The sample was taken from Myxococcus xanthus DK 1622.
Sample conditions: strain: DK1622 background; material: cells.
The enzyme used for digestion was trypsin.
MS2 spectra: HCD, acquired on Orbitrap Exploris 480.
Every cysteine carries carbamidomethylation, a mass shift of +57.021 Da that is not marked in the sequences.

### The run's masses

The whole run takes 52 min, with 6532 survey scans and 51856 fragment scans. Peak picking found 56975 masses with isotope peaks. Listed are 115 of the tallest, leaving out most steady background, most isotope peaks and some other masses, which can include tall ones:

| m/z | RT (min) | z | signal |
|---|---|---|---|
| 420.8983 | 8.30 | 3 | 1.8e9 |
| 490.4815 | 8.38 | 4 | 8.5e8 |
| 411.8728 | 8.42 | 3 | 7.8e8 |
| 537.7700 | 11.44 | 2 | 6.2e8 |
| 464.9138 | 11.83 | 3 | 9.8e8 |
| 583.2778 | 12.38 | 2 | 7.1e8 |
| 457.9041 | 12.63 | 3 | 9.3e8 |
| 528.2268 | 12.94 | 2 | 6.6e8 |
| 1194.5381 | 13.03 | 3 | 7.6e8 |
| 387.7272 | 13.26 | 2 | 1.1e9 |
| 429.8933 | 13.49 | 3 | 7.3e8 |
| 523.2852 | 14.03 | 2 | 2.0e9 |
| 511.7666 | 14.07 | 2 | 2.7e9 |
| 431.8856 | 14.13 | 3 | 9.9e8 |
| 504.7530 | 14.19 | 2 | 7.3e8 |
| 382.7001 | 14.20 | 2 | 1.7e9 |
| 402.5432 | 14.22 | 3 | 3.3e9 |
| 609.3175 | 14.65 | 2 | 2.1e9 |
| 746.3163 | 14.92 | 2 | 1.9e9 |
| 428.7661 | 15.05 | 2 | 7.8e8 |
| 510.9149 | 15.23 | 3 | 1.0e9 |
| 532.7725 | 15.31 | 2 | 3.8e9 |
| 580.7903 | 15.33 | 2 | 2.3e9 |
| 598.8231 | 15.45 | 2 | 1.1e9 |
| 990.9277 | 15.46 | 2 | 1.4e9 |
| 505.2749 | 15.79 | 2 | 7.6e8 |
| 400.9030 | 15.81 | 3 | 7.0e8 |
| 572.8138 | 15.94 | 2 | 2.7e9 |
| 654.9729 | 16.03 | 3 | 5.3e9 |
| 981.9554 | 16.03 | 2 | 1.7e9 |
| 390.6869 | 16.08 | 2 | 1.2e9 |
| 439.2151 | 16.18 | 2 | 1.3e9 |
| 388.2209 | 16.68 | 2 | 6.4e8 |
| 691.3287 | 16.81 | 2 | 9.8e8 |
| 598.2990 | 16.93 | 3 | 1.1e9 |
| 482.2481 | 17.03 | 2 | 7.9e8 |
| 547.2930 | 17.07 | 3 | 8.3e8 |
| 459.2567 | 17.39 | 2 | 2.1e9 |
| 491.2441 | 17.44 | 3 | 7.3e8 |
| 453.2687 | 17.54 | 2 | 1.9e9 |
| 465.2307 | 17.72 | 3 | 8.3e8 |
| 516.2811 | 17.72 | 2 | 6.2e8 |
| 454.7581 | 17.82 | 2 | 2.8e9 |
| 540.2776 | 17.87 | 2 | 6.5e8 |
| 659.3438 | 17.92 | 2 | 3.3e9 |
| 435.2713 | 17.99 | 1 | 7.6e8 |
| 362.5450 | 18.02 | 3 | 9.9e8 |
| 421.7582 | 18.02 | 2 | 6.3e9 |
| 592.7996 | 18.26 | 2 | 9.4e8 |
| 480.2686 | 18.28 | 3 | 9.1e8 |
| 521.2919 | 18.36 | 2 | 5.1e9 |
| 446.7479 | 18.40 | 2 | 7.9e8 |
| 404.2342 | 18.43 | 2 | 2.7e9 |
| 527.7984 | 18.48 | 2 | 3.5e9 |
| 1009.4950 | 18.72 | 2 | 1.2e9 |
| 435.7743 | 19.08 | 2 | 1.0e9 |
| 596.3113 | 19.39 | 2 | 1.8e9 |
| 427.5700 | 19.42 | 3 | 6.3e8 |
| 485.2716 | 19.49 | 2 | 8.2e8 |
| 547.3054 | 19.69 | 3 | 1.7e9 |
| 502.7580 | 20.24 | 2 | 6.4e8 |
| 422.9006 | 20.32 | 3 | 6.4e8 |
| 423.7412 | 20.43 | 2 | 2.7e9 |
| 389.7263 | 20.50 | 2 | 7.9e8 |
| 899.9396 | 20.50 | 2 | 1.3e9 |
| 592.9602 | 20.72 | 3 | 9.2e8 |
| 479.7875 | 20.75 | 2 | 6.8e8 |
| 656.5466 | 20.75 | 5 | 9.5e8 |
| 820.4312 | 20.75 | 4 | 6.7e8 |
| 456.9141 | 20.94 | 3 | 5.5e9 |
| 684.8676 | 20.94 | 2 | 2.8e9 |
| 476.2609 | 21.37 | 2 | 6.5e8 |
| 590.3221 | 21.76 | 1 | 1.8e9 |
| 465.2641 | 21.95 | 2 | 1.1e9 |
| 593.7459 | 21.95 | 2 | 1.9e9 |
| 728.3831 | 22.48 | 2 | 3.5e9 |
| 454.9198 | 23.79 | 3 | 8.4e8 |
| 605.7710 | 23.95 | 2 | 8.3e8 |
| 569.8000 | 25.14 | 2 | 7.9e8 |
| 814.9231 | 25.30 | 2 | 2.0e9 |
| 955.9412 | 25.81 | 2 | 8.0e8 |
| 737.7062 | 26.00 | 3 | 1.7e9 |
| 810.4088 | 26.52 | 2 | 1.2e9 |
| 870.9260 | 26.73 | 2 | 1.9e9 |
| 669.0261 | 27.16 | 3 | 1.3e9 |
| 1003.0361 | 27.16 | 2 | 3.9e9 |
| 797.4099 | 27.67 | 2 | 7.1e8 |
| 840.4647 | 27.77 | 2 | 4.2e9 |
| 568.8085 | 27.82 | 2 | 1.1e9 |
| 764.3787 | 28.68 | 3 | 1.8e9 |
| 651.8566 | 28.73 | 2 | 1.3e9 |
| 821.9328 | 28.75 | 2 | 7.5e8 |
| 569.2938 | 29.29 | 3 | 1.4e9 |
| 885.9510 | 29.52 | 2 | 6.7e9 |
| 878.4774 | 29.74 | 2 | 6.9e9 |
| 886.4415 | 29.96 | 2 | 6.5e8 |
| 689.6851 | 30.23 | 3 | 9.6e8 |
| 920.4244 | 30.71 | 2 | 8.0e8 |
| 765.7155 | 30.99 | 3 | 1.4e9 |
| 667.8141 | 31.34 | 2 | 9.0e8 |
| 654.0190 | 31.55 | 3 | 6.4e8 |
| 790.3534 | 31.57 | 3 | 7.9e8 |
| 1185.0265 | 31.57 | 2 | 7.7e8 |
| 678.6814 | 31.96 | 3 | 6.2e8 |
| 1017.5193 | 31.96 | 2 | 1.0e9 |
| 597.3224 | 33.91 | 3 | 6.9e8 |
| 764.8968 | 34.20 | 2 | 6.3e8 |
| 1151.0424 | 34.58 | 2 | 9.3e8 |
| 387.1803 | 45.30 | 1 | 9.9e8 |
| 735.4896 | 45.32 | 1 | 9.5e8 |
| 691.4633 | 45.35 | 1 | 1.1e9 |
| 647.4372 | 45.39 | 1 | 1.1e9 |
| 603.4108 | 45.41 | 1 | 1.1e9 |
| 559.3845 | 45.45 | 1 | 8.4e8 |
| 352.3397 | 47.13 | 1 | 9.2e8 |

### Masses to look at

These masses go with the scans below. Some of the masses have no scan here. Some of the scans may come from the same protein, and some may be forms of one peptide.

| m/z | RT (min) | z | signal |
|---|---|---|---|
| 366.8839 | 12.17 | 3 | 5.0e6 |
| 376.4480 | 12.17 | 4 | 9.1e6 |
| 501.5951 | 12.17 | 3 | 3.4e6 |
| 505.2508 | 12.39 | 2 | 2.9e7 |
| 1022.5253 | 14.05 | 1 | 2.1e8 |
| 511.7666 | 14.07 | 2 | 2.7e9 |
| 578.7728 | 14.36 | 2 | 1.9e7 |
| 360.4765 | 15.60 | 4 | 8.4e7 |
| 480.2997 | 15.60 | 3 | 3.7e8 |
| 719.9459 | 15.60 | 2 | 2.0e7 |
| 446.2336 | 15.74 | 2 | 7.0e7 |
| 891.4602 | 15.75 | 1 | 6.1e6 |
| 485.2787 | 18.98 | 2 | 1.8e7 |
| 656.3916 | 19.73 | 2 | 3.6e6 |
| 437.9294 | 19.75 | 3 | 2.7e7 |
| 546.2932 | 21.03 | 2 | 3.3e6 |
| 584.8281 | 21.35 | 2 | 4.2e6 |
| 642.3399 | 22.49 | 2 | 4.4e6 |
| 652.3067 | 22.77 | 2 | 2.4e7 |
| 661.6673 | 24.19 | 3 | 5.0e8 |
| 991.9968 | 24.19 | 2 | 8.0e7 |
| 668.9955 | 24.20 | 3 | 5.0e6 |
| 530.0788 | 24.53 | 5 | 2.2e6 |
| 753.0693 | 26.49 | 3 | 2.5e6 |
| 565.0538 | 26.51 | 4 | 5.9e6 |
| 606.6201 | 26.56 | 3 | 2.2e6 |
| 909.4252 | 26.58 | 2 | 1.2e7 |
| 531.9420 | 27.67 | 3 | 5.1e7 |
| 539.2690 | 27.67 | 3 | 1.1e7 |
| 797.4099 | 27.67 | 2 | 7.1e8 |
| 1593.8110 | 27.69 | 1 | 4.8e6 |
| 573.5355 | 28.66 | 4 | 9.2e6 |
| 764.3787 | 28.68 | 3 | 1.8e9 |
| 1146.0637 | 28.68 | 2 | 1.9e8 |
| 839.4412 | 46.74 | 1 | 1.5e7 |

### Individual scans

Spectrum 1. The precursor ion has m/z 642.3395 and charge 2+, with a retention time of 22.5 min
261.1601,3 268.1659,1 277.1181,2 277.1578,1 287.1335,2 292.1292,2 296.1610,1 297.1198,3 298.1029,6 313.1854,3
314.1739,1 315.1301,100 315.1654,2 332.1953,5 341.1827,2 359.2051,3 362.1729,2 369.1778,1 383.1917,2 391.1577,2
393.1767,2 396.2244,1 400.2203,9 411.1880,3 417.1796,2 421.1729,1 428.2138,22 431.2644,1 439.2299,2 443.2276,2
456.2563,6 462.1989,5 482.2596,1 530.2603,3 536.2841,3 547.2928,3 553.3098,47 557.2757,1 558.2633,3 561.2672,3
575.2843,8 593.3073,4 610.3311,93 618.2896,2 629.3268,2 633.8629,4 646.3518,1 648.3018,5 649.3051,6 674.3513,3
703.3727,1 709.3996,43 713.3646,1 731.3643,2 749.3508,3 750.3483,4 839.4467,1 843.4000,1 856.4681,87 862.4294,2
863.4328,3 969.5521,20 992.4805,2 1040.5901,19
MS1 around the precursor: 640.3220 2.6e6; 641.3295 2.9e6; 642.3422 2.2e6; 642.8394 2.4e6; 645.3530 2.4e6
What it could be:
  DQAIFVGPPPSR | 0.99
Peak assignments: 359.21 is y3, 456.26 is y4, 553.31 is y5, 610.33 is y6, 709.40 is y7, 856.47 is y8, 969.55 is y9, 1040.59 is y10, 315.13 is b3, 428.21 is b4, 575.28 is b5, 674.35 is b6, 439.23 is y4-17, 536.28 is y5-17, 593.31 is y6-17, 839.45 is y8-17, 297.12 is b3-18, 298.10 is b3-17, 411.19 is b4-17, 557.28 is b5-18, 713.36 is b7-18, 287.13 is a3, 400.22 is a4, 646.35 is a6, 261.16 is int. IF, 313.19 is int. QAI, 332.20 is int. AIF, 431.26 is int. AIFV

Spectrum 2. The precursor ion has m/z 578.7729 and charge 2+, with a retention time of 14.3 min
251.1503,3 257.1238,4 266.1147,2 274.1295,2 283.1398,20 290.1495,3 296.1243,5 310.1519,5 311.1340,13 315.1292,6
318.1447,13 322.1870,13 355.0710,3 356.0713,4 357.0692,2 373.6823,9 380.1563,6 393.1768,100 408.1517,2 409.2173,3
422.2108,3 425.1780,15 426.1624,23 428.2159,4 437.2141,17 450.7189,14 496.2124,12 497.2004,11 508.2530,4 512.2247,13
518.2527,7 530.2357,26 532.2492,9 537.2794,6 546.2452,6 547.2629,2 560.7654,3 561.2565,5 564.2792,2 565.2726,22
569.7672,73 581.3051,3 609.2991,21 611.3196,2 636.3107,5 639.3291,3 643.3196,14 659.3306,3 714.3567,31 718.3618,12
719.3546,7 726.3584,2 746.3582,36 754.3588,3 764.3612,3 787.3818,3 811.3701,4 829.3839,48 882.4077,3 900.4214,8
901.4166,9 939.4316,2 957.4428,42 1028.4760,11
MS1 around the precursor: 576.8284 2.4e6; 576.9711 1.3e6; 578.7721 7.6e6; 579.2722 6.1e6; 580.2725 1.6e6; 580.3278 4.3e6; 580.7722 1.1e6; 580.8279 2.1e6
What it could be:
  QAGADAIHPGYG | 0.99
Peak assignments: 296.12 is y3, 393.18 is y4, 530.24 is y5, 643.32 is y6, 714.36 is y7, 829.38 is y8, 900.42 is y9, 450.72 is y9^2, 957.44 is y10, 1028.48 is y11, 257.12 is b3, 764.36 is b8, 811.37 is y8-18, 882.41 is y9-18, 939.43 is y10-18, 310.15 is b4-18, 311.13 is b4-17, 425.18 is b5-18, 426.16 is b5-17, 496.21 is b6-18, 497.20 is b6-17, 609.30 is b7-18, 746.36 is b8-18, 373.68 is b8-18^2, 422.21 is b9-18^2, 901.42 is b10-17, 532.25 is b11-18^2, 569.77 is parent-18^2, 251.15 is int. IH, 315.13 is int. AGAD, 318.14 is int. PGY, 322.19 is int. AIH, 437.21 is int. DAIH

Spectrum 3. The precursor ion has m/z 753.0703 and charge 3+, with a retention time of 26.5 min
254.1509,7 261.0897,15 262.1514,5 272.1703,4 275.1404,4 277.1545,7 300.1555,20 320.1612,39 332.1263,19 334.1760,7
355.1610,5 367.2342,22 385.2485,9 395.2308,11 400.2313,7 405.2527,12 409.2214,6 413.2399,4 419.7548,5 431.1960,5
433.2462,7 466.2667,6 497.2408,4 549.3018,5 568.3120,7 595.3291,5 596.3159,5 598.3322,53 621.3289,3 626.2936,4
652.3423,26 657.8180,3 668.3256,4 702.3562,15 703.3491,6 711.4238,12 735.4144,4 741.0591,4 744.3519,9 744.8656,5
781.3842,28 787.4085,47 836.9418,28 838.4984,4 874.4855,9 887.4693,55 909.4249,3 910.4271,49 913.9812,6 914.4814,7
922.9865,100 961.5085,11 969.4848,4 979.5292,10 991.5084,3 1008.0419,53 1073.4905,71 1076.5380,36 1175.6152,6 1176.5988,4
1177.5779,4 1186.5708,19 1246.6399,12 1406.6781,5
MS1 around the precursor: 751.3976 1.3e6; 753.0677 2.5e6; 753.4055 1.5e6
What it could be:
  ELGIATVAVYSEADRSALHVR | 0.90
Peak assignments: 838.50 is y7, 419.75 is y7^2, 702.36 is y12^2, 787.41 is y14^2, 836.94 is y15^2, 887.47 is y16^2, 922.99 is y17^2, 979.53 is y18^2, 1008.04 is y19^2, 300.16 is b3, 413.24 is b4, 913.98 is y17-18^2, 914.48 is y17-17^2, 395.23 is b4-18, 466.27 is b5-18, 385.25 is a4, 334.18 is int. AVY
Probable second peptide in the scan: VGYLYEEGSVFSR, 2+, precursor 753.37. Ions: 262.15 is y2, 320.16 is b3, 409.22 is y3, 433.25 is b4, 652.34 is y6, 781.38 is y7, 910.43 is y8, 1073.49 is y9, 1186.57 is y10

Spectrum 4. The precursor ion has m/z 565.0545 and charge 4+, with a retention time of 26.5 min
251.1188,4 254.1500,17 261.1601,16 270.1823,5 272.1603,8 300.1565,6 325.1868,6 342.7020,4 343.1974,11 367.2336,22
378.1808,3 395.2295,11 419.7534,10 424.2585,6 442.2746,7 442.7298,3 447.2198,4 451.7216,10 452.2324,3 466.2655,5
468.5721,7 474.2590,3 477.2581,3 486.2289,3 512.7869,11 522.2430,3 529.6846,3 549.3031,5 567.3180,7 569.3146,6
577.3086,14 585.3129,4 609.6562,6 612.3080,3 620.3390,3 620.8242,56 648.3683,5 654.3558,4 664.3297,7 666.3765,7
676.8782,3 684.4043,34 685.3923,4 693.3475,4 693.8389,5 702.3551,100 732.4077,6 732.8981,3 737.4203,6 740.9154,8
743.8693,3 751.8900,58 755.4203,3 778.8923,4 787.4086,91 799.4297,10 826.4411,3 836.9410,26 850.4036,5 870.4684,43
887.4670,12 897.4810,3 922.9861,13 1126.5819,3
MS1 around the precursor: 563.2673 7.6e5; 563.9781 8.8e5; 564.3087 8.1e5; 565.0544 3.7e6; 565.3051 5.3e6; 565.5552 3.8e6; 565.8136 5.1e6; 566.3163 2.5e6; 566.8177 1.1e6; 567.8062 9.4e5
The same neutral mass as scan 3, at another charge and at about the same time. The peaks in common include that scan's b3, y7^2, y12^2, y14^2, y15^2, y16^2 and y17^2.
What it could be:
  ELGIATVAVYSEADRSALHVR | 0.99
Peak assignments: 419.75 is y7^2, 512.79 is y9^2, 577.31 is y10^2, 620.82 is y11^2, 702.36 is y12^2, 468.57 is y12^3, 751.89 is y13^2, 787.41 is y14^2, 836.94 is y15^2, 887.47 is y16^2, 922.99 is y17^2, 300.16 is b3, 612.31 is y11-17^2, 693.35 is y12-18^2, 693.84 is y12-17^2, 778.89 is y14-17^2, 395.23 is b4-18, 466.27 is b5-18, 567.32 is b6-18, 666.38 is b7-18, 737.42 is b8-18, 272.16 is a3, 270.18 is int. VAV, 343.20 is int. GIAT

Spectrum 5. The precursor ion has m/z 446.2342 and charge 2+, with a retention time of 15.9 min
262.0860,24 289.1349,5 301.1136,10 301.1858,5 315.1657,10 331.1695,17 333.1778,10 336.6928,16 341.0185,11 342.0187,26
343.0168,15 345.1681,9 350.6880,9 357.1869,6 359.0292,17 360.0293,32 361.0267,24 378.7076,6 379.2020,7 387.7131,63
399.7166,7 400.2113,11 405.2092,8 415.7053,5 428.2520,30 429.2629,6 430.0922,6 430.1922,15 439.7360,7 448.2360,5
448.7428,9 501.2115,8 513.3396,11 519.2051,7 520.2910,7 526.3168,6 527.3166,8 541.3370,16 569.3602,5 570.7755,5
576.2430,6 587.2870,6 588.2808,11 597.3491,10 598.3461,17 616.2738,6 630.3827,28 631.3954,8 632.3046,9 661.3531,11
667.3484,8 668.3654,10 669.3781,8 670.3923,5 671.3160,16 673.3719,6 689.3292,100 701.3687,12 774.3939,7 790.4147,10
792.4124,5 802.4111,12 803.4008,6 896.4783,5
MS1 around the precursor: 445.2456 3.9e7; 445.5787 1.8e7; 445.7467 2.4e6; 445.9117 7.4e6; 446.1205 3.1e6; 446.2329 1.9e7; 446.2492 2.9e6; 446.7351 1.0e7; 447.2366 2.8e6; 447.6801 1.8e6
What it could be:
  TCKELGIA | 0.98
Peak assignments: 630.38 is y6, 790.41 is y7, 262.09 is b2, 632.30 is b5, 689.33 is b6, 345.17 is b6^2, 802.41 is b7, 501.21 is b4-18, 671.32 is b6-18, 428.25 is int. KELG

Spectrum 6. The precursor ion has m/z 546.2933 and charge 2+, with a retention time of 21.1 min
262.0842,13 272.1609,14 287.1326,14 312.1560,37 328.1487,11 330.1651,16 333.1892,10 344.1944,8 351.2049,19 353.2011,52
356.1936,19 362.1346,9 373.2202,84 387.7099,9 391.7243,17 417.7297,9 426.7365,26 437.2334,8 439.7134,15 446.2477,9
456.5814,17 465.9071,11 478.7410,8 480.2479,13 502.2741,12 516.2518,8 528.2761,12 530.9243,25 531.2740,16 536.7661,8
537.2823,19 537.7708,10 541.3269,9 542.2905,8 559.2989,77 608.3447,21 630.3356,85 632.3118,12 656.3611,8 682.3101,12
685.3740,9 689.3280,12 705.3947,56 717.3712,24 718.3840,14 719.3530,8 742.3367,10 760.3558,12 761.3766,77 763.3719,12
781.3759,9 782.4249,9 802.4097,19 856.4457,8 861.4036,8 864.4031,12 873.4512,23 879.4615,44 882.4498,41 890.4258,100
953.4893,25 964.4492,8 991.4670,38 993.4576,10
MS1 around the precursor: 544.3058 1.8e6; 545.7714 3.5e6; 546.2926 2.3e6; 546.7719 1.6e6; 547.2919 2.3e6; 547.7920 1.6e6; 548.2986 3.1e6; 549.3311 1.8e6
Compared with scan 5, the neutral mass is about 200.12 Da heavier. Recurring here: that scan's b2, b5, b6 and b7.
What it could be:
  TCKELGIATV | 0.55
Peak assignments: 262.08 is b2, 632.31 is b5, 689.33 is b6, 802.41 is b7, 873.45 is b8, 437.23 is b8^2, 272.16 is y3-18, 478.74 is b9-18^2, 537.28 is parent-18^2, 537.77 is parent-17^2

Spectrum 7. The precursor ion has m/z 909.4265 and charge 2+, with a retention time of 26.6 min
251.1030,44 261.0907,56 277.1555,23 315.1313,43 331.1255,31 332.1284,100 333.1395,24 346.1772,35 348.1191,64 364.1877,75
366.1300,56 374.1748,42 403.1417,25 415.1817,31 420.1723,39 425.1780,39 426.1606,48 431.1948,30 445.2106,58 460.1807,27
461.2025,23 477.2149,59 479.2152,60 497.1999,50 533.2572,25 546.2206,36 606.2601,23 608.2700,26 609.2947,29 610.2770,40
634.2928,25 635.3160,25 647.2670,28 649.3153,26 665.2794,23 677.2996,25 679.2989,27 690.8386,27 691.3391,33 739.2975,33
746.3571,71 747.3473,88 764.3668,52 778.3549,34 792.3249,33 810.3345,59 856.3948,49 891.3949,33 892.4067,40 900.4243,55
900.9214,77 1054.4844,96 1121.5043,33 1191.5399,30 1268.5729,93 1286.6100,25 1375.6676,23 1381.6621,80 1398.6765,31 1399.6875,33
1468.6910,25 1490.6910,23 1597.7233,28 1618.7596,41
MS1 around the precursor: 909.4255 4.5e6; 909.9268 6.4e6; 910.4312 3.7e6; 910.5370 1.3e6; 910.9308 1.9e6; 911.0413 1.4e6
Against scan 2, the neutral mass is about 661.31 Da heavier. Recurring here: scan 2's b8. Shifted by that mass: scan 2's y4 to 1054.48 (y10 here), y5 to 1191.54 (y11 here), y7 to 1375.67 (y13 here), y8 to 1490.69 (y14 here), y10 to 1618.76 (y16 here).
What it could be:
  QAGADAIHPGYGFLSENA | 0.99
Peak assignments: 333.14 is y3, 420.17 is y4, 533.26 is y5, 900.42 is y8, 1054.48 is y10, 1191.54 is y11, 1375.67 is y13, 1490.69 is y14, 1618.76 is y16, 764.37 is b8, 1398.68 is b14, 315.13 is y3-18, 403.14 is y4-17, 1286.61 is y12-18, 425.18 is b5-18, 426.16 is b5-17, 497.20 is b6-17, 609.29 is b7-18, 610.28 is b7-17, 746.36 is b8-18, 747.35 is b8-17, 1121.50 is b12-17, 1268.57 is b13-17, 634.29 is b13-18^2, 1381.66 is b14-17, 690.84 is b14-18^2, 691.34 is b14-17^2, 1468.69 is b15-17, 1597.72 is b16-17, 856.39 is b17-17^2, 900.92 is parent-17^2, 331.13 is int. SEN, 635.32 is int. PGYGFL, 1399.69 is b14 M+1

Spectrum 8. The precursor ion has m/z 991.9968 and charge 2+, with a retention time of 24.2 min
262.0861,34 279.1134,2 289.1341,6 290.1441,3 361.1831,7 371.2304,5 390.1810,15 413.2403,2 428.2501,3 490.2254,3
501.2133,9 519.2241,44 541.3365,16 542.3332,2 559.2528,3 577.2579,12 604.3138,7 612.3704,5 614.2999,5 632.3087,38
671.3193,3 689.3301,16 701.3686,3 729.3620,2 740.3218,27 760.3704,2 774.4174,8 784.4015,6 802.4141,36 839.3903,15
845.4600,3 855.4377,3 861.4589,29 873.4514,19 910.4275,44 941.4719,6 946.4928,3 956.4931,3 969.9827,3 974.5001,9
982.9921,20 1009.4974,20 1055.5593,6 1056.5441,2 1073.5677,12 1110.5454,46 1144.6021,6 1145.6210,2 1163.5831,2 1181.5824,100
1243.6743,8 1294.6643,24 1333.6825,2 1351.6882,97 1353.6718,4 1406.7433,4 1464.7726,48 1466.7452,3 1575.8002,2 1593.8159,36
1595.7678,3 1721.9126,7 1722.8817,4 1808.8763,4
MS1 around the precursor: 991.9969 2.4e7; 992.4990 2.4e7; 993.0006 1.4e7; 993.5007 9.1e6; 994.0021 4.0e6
Against scan 5, this peptide measures about 1091.53 Da heavier. The peaks in common include that scan's b2, b5, b6 and b7. Shifted by that mass: that scan's y6 to 1721.91 (y16 here).
What it could be:
  TCKELGIATVAVYSEADR | 0.99
Peak assignments: 290.14 is y2, 361.18 is y3, 490.23 is y4, 577.26 is y5, 740.32 is y6, 839.39 is y7, 910.43 is y8, 1009.50 is y9, 1110.55 is y10, 1181.58 is y11, 1294.66 is y12, 1351.69 is y13, 1464.77 is y14, 1593.82 is y15, 1721.91 is y16, 861.46 is y16^2, 941.47 is y17^2, 262.09 is b2, 390.18 is b3, 519.22 is b4, 632.31 is b5, 689.33 is b6, 802.41 is b7, 873.45 is b8, 974.50 is b9, 1073.57 is b10, 1144.60 is b11, 1243.67 is b12, 1406.74 is b13, 1808.88 is b17, 559.25 is y5-18, 1333.68 is y13-18, 1575.80 is y15-18, 501.21 is b4-18, 614.30 is b5-18, 671.32 is b6-18, 784.40 is b7-18, 855.44 is b8-18, 956.49 is b9-18, 1055.56 is b10-18, 1056.54 is b10-17, 604.31 is a5, 774.42 is a7, 845.46 is a8, 982.99 is parent-18^2, 289.13 is int. CK, 371.23 is int. KEL, 413.24 is int. ELGI, 428.25 is int. KELG

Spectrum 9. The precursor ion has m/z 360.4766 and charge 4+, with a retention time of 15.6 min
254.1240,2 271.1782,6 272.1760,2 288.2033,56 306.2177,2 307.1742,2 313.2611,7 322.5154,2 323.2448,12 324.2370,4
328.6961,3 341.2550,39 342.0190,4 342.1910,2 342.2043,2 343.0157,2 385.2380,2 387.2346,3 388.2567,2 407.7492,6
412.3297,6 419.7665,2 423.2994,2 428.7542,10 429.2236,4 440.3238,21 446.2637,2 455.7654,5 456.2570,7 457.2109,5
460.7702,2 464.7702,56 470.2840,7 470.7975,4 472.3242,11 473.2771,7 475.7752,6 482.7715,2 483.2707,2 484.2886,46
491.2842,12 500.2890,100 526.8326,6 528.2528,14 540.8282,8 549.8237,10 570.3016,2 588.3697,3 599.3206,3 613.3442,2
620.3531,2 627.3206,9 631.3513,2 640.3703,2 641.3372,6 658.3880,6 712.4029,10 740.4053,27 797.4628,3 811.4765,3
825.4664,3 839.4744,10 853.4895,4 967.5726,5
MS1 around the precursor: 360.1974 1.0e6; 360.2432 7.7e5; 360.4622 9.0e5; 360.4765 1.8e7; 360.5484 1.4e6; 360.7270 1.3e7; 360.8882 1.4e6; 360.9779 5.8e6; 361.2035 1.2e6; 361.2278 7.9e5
What it could be:
  KVLVANRGEIAIR | 0.99
Peak assignments: 288.20 is y2, 472.32 is y4, 658.39 is y6, 407.75 is y7^2, 464.77 is y8^2, 500.29 is y9^2, 549.82 is y10^2, 341.26 is b3, 440.32 is b4, 419.77 is b8^2, 967.57 is b9, 484.29 is b9^2, 540.83 is b10^2, 271.18 is y2-17, 797.46 is y7-17, 455.77 is y8-18^2, 456.26 is y8-17^2, 491.28 is y9-18^2, 323.24 is b3-18, 423.30 is b4-17, 475.78 is b9-17^2, 313.26 is a3, 412.33 is a4, 342.19 is int. ANR

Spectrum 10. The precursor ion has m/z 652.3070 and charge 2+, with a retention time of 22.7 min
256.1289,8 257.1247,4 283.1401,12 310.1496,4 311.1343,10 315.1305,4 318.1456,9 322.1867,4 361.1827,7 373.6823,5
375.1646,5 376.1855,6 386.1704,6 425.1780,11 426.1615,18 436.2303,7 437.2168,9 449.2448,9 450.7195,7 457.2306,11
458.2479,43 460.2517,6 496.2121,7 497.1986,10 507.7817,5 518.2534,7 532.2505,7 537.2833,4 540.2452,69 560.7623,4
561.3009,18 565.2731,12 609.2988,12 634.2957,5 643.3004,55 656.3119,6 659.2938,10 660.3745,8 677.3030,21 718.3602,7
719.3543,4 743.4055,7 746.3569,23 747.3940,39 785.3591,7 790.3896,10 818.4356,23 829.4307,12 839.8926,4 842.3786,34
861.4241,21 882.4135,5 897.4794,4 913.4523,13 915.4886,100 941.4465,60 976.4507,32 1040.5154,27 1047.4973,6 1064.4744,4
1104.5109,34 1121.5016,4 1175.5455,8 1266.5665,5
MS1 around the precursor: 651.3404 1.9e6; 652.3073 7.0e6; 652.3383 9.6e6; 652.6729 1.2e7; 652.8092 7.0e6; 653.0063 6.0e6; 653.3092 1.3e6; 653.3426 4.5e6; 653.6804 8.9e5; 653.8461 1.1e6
Relative to scan 2, the neutral mass is about 147.07 Da heavier. Shared peaks include scan 2's b3. Shifted by that mass: scan 2's y4 to 540.25 (y5 here), y5 to 677.30 (y6 here), y6 to 790.39 (y7 here), y8 to 976.45 (y9 here), y9 to 1047.50 (y10 here).
What it could be:
  QAGADAIHPGYGF | 0.99
Peak assignments: 386.17 is y3, 540.25 is y5, 677.30 is y6, 790.39 is y7, 976.45 is y9, 1047.50 is y10, 1104.51 is y11, 1175.55 is y12, 257.12 is b3, 861.42 is b9, 310.15 is b4-18, 311.13 is b4-17, 425.18 is b5-18, 426.16 is b5-17, 496.21 is b6-18, 497.20 is b6-17, 609.30 is b7-18, 746.36 is b8-18, 373.68 is b8-18^2, 450.72 is b10-18^2, 1064.47 is b11-17, 532.25 is b11-18^2, 1121.50 is b12-17, 560.76 is b12-18^2, 643.30 is parent-18^2, 315.13 is int. AGAD, 318.15 is int. PGY, 322.19 is int. AIH, 375.16 is int. PGYG, 437.22 is int. DAIH

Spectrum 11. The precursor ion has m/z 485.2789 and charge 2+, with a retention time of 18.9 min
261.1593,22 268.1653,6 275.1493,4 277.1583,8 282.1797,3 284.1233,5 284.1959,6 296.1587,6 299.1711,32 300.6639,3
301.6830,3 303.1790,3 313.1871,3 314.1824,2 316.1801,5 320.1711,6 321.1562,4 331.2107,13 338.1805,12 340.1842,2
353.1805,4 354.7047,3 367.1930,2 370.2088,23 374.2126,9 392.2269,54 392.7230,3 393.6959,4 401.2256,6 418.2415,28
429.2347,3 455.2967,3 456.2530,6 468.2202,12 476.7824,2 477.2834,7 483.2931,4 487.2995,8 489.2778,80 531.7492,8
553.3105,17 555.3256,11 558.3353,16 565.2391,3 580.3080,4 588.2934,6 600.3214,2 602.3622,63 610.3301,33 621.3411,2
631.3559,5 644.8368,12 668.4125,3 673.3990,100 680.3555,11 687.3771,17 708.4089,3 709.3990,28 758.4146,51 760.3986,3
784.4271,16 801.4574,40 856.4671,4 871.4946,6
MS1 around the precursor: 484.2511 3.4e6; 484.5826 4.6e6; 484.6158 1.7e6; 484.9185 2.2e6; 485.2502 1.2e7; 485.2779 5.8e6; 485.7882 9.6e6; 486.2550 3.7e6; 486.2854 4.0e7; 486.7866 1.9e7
Relative to scan 1, this peptide measures about 314.12 Da lighter. Recurring here: that scan's y4, y5, y6, y7 and y8. Moved by the same mass: scan 1's b5 to 261.16 (b2 here).
What it could be:
  IFVGPPPSR | 0.90
Peak assignments: 456.25 is y4, 553.31 is y5, 277.16 is y5^2, 610.33 is y6, 709.40 is y7, 856.47 is y8, 261.16 is b2, 708.41 is b7

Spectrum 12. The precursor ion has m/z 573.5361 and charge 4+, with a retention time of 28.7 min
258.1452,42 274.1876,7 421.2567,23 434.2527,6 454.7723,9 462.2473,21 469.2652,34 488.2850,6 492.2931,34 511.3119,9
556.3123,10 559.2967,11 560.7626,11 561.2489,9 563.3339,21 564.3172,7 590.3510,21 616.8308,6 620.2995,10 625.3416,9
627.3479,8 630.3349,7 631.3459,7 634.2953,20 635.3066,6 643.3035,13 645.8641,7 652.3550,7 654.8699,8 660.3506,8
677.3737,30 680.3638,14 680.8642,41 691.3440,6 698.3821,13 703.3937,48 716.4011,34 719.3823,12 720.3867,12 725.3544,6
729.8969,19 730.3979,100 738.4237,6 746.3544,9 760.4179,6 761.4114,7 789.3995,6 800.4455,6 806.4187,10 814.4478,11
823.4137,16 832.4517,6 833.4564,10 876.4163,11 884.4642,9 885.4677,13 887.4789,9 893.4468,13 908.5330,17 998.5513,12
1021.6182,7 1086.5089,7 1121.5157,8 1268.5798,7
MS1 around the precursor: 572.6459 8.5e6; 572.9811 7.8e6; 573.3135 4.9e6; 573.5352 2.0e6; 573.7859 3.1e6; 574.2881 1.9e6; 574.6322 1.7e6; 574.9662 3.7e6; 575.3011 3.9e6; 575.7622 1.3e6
What it could be:
  QAGADAIHPGYGFLSENAAFVR | 0.90
Peak assignments: 274.19 is y2, 421.26 is y3, 492.29 is y4, 563.33 is y5, 677.37 is y6, 806.42 is y7, 893.45 is y8, 643.30 is b13^2, 660.35 is y6-17, 876.42 is y8-17, 746.35 is b8-18, 560.76 is b12-18^2, 1268.58 is b13-17, 634.30 is b13-18^2

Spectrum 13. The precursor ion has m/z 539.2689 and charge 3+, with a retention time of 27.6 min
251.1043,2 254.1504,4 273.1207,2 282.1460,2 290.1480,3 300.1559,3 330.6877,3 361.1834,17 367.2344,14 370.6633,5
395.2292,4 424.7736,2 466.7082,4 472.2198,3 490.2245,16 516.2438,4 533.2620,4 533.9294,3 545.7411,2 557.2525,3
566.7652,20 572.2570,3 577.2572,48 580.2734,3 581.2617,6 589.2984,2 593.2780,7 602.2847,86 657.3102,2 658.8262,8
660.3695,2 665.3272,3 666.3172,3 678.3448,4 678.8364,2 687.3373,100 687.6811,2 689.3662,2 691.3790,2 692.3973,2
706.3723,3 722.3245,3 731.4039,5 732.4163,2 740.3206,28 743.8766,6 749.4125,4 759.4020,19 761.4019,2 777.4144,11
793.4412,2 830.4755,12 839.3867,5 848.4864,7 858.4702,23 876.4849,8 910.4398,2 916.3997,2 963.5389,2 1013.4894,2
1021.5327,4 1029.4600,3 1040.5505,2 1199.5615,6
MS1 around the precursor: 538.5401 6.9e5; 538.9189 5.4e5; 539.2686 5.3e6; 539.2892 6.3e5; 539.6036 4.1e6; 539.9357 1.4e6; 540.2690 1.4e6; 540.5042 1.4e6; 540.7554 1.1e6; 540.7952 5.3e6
What it could be: no peptide assigned

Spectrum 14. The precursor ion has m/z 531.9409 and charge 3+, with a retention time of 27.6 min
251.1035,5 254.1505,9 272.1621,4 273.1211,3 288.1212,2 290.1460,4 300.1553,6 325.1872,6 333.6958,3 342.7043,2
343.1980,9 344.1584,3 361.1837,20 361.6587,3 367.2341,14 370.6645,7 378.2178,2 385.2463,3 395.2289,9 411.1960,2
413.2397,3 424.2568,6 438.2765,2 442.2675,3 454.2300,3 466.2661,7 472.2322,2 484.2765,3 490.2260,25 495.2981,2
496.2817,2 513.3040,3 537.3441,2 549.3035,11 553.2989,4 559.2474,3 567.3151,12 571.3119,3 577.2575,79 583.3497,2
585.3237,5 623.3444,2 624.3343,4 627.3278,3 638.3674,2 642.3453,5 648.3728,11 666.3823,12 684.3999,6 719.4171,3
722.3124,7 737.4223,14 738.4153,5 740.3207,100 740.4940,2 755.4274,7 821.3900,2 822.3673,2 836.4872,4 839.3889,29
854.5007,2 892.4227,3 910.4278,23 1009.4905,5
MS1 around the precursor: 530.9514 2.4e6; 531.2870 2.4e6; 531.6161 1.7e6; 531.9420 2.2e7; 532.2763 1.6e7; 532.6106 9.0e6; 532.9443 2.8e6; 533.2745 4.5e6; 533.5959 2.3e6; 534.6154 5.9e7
Compared with scan 8, this peptide measures about 389.18 Da lighter. Recurring here: that scan's y2, y3, y4, y5, y6, y7, y8 and y9. Moved by the same mass: scan 8's b6 to 300.16 (b3 here), b7 to 413.24 (b4 here), b8 to 484.28 (b5 here), b9 to 585.32 (b6 here), b11 to 755.43 (b8 here).
What it could be:
  ELGIATVAVYSEADR | 0.99
Peak assignments: 290.15 is y2, 361.18 is y3, 490.23 is y4, 577.26 is y5, 740.32 is y6, 370.66 is y6^2, 839.39 is y7, 910.43 is y8, 1009.49 is y9, 300.16 is b3, 413.24 is b4, 484.28 is b5, 585.32 is b6, 755.43 is b8, 854.50 is b9, 273.12 is y2-17, 344.16 is y3-17, 559.25 is y5-18, 722.31 is y6-18, 361.66 is y6-18^2, 822.37 is y7-17, 411.20 is y7-18^2, 892.42 is y8-18, 395.23 is b4-18, 466.27 is b5-18, 567.32 is b6-18, 666.38 is b7-18, 737.42 is b8-18, 836.49 is b9-18, 272.16 is a3, 385.25 is a4, 251.10 is int. YS, 288.12 is int. SEA, 343.20 is int. GIAT

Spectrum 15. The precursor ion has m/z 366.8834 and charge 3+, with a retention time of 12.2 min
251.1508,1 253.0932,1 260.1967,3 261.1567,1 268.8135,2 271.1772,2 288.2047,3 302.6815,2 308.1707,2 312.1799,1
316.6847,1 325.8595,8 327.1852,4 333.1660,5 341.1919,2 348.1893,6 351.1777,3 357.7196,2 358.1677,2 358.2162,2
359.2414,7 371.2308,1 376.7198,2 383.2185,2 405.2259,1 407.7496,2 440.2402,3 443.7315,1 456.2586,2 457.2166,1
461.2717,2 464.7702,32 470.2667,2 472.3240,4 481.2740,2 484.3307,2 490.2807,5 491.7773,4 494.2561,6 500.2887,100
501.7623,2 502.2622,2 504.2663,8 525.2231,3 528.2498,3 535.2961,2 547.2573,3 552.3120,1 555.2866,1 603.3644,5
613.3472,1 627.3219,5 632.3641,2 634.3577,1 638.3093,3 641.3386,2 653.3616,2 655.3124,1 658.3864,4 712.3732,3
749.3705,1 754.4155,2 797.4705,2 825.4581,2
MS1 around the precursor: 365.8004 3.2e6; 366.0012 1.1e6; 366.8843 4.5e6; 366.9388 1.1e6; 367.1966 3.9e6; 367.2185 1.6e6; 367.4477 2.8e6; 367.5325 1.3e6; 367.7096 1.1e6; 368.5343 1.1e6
Against scan 9, this peptide measures about 340.25 Da lighter. The peaks in common include scan 9's y2, y4, y6, y7^2, y8^2 and y9^2. Moved by the same mass: scan 9's b9 to 627.32 (b6 here).
What it could be:
  VANRGEIAIR | 0.99
Peak assignments: 288.20 is y2, 359.24 is y3, 472.32 is y4, 658.39 is y6, 407.75 is y7^2, 464.77 is y8^2, 500.29 is y9^2, 627.32 is b6, 271.18 is y2-17, 797.47 is y7-17, 456.26 is y8-17^2, 491.78 is y9-17^2, 457.22 is int. NRGE

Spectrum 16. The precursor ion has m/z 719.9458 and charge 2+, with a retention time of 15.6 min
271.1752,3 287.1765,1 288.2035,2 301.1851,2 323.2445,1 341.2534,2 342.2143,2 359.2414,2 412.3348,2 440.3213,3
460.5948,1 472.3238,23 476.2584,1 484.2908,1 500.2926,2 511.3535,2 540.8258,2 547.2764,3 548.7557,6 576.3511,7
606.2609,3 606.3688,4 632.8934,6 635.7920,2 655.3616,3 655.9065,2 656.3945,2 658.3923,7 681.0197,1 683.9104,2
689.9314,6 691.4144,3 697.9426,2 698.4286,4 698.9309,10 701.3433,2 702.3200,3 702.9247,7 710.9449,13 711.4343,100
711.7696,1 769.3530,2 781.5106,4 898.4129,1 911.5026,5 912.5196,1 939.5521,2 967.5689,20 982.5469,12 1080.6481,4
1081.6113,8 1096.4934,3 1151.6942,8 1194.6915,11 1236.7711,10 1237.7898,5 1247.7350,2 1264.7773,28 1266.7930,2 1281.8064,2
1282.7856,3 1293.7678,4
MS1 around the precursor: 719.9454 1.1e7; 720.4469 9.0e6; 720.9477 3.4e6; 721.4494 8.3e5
The same neutral mass as scan 9, at another charge and at about the same time. Shared peaks include scan 9's b4, b9, b9^2, b10^2, y2, y4, y6 and y9^2.
What it could be:
  KVLVANRGEIAIR | 0.99
Peak assignments: 288.20 is y2, 359.24 is y3, 472.32 is y4, 658.39 is y6, 500.29 is y9^2, 606.37 is y11^2, 655.91 is y12^2, 341.25 is b3, 440.32 is b4, 511.35 is b5, 781.51 is b7, 967.57 is b9, 484.29 is b9^2, 1080.65 is b10, 540.83 is b10^2, 1151.69 is b11, 576.35 is b11^2, 1264.78 is b12, 632.89 is b12^2, 271.18 is y2-17, 342.21 is y3-17, 911.50 is y8-17, 982.55 is y9-17, 1081.61 is y10-17, 1194.69 is y11-17, 1293.77 is y12-17, 323.24 is b3-18, 1247.74 is b12-17, 710.94 is parent-18^2, 711.43 is parent-17^2

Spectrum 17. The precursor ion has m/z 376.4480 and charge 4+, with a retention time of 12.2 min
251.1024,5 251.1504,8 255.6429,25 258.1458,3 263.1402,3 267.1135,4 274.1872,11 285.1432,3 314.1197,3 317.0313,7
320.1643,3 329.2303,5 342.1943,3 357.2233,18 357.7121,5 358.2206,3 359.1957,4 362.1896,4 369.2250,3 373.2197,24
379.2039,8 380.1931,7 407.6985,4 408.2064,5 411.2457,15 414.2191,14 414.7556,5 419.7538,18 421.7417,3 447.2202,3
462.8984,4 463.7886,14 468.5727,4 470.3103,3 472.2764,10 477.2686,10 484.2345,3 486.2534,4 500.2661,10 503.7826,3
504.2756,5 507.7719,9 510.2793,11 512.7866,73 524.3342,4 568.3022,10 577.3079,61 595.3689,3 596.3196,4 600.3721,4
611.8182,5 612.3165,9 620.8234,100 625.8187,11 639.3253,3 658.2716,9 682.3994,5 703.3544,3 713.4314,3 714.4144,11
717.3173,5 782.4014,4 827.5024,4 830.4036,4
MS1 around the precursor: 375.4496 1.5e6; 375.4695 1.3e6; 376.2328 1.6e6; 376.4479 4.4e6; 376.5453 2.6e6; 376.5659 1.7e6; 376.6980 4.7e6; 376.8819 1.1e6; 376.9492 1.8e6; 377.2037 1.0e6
Compared with scan 4, this peptide measures about 754.43 Da lighter. Recurring here: that scan's y7^2, y9^2, y10^2, y11^2 and y12^3.
What it could be:
  VYSEADRSALHVR | 0.99
Peak assignments: 274.19 is y2, 411.25 is y3, 524.33 is y4, 595.37 is y5, 682.40 is y6, 419.75 is y7^2, 477.27 is y8^2, 512.79 is y9^2, 342.19 is y9^3, 577.31 is y10^2, 620.82 is y11^2, 414.22 is y11^3, 468.57 is y12^3, 263.14 is b2, 503.78 is y9-18^2, 504.28 is y9-17^2, 568.30 is y10-18^2, 611.82 is y11-18^2, 612.32 is y11-17^2, 251.10 is int. YS, 251.15 is int. LH

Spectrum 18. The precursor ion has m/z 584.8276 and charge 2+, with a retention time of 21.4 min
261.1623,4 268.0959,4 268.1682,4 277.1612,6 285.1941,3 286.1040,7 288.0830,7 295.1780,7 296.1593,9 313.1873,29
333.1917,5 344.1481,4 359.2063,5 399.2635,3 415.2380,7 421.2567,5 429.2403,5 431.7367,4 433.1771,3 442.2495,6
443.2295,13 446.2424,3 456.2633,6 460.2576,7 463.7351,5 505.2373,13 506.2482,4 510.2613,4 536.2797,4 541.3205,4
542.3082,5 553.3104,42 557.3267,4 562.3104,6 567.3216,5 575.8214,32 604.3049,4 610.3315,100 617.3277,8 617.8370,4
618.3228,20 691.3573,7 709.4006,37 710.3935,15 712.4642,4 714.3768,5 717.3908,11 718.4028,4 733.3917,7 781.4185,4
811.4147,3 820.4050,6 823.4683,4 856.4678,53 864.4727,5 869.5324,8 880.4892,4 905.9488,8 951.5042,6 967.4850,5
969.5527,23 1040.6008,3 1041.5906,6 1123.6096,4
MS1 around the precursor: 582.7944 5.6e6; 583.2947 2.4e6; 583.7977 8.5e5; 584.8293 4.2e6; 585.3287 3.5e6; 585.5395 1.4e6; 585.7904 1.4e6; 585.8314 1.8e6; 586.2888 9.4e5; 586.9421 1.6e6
Compared with scan 1, this peptide measures about 115.02 Da lighter. Shared peaks include scan 1's y3, y4, y5, y6, y7, y8, y9 and y10. Shifted by that mass: that scan's b4 to 313.19 (b3 here), b5 to 460.26 (b4 here).
What it could be:
  QAIFVGPPPSR | 0.99
Peak assignments: 359.21 is y3, 456.26 is y4, 553.31 is y5, 277.16 is y5^2, 610.33 is y6, 709.40 is y7, 856.47 is y8, 969.55 is y9, 1040.60 is y10, 313.19 is b3, 460.26 is b4, 536.28 is y5-17, 295.18 is b3-18, 296.16 is b3-17, 442.25 is b4-18, 443.23 is b4-17, 541.32 is b5-18, 285.19 is a3, 575.82 is parent-18^2, 261.16 is int. IF

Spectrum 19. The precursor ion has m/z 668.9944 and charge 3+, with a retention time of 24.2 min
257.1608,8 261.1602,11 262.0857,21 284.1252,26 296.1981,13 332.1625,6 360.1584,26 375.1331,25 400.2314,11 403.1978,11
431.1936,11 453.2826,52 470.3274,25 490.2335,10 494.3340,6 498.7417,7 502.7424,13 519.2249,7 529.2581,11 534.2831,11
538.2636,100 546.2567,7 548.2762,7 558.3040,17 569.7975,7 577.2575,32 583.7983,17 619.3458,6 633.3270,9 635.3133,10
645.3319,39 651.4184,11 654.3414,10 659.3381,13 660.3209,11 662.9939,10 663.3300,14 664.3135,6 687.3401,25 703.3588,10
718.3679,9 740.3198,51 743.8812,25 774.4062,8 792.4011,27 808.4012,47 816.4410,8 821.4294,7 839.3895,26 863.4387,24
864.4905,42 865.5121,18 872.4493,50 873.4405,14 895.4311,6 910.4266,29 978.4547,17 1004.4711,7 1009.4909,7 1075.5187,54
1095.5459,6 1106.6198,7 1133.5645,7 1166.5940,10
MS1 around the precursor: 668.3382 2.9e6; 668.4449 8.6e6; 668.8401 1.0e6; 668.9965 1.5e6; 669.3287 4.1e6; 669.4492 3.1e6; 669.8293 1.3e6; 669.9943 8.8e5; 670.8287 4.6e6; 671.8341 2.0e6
What it could be: no confident match

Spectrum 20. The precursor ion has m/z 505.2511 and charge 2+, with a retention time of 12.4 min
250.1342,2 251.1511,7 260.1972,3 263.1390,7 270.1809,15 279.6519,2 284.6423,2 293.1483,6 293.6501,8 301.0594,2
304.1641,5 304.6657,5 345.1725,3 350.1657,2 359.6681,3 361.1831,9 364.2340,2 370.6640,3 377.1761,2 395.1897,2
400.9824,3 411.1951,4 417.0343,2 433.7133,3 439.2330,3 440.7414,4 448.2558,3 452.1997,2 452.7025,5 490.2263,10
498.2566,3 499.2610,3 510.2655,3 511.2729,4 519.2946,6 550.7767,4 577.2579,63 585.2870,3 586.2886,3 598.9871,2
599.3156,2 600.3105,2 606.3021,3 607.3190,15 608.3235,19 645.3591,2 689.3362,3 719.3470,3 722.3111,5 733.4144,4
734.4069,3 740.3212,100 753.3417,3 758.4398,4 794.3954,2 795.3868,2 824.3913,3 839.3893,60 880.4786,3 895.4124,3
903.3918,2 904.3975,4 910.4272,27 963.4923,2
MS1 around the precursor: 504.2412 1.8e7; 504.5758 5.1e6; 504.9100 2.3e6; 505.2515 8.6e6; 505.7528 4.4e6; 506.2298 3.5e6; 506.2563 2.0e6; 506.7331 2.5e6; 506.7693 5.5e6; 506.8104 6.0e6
Relative to scan 14, this peptide measures about 584.31 Da lighter. Recurring here: scan 14's y3, y4, y5, y6, y6^2, y7 and y8. Moved by the same mass: scan 14's b9 to 270.18 (b3 here).
What it could be:
  VAVYSEADR | 0.99
Peak assignments: 361.18 is y3, 490.23 is y4, 577.26 is y5, 740.32 is y6, 370.66 is y6^2, 839.39 is y7, 910.43 is y8, 270.18 is b3, 722.31 is y6-18, 411.20 is y7-18^2, 263.14 is int. VY

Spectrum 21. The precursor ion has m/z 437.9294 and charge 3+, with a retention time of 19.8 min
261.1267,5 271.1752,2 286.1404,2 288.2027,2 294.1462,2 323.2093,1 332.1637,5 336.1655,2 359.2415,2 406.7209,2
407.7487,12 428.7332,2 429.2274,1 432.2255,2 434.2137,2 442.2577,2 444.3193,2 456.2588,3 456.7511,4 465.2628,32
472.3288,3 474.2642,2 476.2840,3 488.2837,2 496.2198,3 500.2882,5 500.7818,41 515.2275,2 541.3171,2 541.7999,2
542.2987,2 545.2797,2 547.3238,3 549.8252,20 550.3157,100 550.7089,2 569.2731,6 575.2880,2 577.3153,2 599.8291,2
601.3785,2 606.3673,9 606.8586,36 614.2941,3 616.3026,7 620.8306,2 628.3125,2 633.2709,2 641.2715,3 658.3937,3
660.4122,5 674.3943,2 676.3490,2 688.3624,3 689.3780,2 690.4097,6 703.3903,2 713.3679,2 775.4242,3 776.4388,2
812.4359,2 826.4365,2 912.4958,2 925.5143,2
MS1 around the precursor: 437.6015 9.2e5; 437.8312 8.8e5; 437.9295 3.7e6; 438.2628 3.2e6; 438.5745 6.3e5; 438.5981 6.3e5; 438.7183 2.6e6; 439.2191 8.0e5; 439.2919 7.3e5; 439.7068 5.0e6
Against scan 16, this peptide measures about 127.11 Da lighter. Shared peaks include that scan's y2, y3, y4 and y6.
What it could be:
  VLVAN(+0.98)RGEIAIR | 0.99
Peak assignments: 288.20 is y2, 359.24 is y3, 472.33 is y4, 658.39 is y6, 407.75 is y7^2, 465.26 is y8^2, 500.78 is y9^2, 550.32 is y10^2, 606.86 is y11^2, 271.18 is y2-17, 912.50 is y8-17, 456.26 is y8-18^2, 456.75 is y8-17^2, 541.32 is y10-18^2, 541.80 is y10-17^2, 286.14 is int. VAN(+0.98), 542.30 is y10-17^2 M+1

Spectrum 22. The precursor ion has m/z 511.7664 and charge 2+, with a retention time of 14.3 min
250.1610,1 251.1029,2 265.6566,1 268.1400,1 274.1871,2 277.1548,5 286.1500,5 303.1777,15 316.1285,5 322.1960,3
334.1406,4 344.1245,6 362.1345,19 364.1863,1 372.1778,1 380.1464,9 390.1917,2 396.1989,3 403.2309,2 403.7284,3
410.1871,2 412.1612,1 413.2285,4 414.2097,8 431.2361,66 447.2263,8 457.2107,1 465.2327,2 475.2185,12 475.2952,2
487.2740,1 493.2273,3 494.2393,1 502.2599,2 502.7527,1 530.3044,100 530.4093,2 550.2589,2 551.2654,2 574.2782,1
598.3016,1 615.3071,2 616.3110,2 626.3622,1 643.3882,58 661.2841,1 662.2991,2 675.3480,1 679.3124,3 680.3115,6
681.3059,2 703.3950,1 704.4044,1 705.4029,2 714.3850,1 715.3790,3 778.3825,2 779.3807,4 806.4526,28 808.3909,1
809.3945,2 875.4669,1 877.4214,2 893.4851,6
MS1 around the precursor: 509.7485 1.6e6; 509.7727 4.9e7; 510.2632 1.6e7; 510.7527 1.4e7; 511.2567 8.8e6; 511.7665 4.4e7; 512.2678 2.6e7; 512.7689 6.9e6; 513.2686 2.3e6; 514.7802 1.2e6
What it could be:
  ESYLVQQR | 0.99
Peak assignments: 303.18 is y2, 431.24 is y3, 530.30 is y4, 265.66 is y4^2, 643.39 is y5, 322.20 is y5^2, 806.45 is y6, 403.73 is y6^2, 893.49 is y7, 380.15 is b3, 493.23 is b4, 286.15 is y2-17, 413.23 is y3-18, 414.21 is y3-17, 626.36 is y5-17, 875.47 is y7-18, 362.13 is b3-18, 475.22 is b4-18, 465.23 is a4, 251.10 is int. SY, 277.15 is int. YL, 364.19 is int. SYL

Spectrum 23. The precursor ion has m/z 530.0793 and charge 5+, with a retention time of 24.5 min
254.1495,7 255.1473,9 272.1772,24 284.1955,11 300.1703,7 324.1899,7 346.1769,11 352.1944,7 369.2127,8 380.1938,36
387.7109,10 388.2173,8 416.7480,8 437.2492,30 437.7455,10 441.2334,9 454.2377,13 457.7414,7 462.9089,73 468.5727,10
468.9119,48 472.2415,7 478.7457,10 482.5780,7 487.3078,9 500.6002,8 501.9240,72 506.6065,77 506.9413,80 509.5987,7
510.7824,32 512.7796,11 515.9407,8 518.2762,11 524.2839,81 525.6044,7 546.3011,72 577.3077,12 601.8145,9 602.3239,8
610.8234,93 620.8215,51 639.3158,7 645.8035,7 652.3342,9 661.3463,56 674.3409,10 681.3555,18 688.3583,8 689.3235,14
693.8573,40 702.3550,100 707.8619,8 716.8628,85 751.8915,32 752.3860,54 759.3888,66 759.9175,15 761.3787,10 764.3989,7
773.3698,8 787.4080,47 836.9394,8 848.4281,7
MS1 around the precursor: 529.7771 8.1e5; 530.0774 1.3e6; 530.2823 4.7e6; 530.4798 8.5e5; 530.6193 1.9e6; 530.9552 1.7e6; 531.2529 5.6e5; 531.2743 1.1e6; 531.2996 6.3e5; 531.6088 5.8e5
Against scan 3, this peptide measures about 389.17 Da heavier. Shared peaks include that scan's y12^2, y14^2 and y15^2. Moved by the same mass: that scan's b3 to 689.32 (b6 here).
What it could be:
  TCKELGIATVAVYSEADRSALHVR | 0.90
Peak assignments: 512.78 is y9^2, 577.31 is y10^2, 620.82 is y11^2, 702.36 is y12^2, 468.57 is y12^3, 751.89 is y13^2, 787.41 is y14^2, 836.94 is y15^2, 689.32 is b6, 478.75 is b9-18^2

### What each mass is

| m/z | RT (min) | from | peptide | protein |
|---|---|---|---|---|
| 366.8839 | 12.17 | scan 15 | VANRGEIAIR | pccA |
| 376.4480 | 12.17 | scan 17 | VYSEADRSALHVR | pccA |
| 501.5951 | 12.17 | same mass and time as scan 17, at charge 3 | VYSEADRSALHVR | pccA |
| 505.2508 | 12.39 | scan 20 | VAVYSEADR | pccA |
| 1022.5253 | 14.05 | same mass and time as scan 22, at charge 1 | ESYLVQQR | pccA |
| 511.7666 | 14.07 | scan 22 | ESYLVQQR | pccA |
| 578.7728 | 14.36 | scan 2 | QAGADAIHPGYG | pccA |
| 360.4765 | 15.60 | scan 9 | KVLVANRGEIAIR | pccA |
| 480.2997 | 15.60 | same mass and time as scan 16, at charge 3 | KVLVANRGEIAIR | pccA |
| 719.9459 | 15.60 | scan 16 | KVLVANRGEIAIR | pccA |
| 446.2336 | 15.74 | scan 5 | TCKELGIA | pccA |
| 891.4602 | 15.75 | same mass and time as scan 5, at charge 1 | TCKELGIA | pccA |
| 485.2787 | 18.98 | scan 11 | IFVGPPPSR | pccA |
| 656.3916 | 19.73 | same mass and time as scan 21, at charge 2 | VLVAN(+0.98)RGEIAIR | pccA |
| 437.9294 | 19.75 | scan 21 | VLVAN(+0.98)RGEIAIR | pccA |
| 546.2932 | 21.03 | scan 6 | TCKELGIATV (uncertain) | pccA, if the peptide is right |
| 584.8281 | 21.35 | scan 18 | QAIFVGPPPSR | pccA |
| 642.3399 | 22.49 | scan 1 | DQAIFVGPPPSR | pccA |
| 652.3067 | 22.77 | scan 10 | QAGADAIHPGYGF | pccA |
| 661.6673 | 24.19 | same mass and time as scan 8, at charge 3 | TCKELGIATVAVYSEADR | pccA |
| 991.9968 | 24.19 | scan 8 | TCKELGIATVAVYSEADR | pccA |
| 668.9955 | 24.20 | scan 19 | not assigned | - |
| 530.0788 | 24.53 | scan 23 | TCKELGIATVAVYSEADRSALHVR | pccA |
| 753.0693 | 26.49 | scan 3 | ELGIATVAVYSEADRSALHVR | pccA |
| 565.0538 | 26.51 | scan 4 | ELGIATVAVYSEADRSALHVR | pccA |
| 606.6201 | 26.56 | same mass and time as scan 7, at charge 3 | QAGADAIHPGYGFLSENA | pccA |
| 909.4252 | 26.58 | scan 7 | QAGADAIHPGYGFLSENA | pccA |
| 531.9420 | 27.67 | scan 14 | ELGIATVAVYSEADR | pccA |
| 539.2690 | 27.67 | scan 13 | not assigned | - |
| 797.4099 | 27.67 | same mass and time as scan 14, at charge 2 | ELGIATVAVYSEADR | pccA |
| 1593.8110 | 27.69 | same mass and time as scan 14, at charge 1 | ELGIATVAVYSEADR | pccA |
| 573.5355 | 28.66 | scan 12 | QAGADAIHPGYGFLSENAAFVR | pccA |
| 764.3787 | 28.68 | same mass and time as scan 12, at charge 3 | QAGADAIHPGYGFLSENAAFVR | pccA |
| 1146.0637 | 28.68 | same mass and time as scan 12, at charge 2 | QAGADAIHPGYGFLSENAAFVR | pccA |
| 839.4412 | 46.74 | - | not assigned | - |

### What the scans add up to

- Scans 1, 2, 3, 4, 5, 7, 8, 9, 10, 11, 12, 14, 15, 16, 17, 18, 20, 21, 22 and 23: 18 peptides of Propionyl-CoA carboxylase, alpha subunit (pccA, Q1DDA2). These scans cover residues 6-18, 22-45, 48-67 and 74-95 of its 505 residues. Scan 6 may belong here too.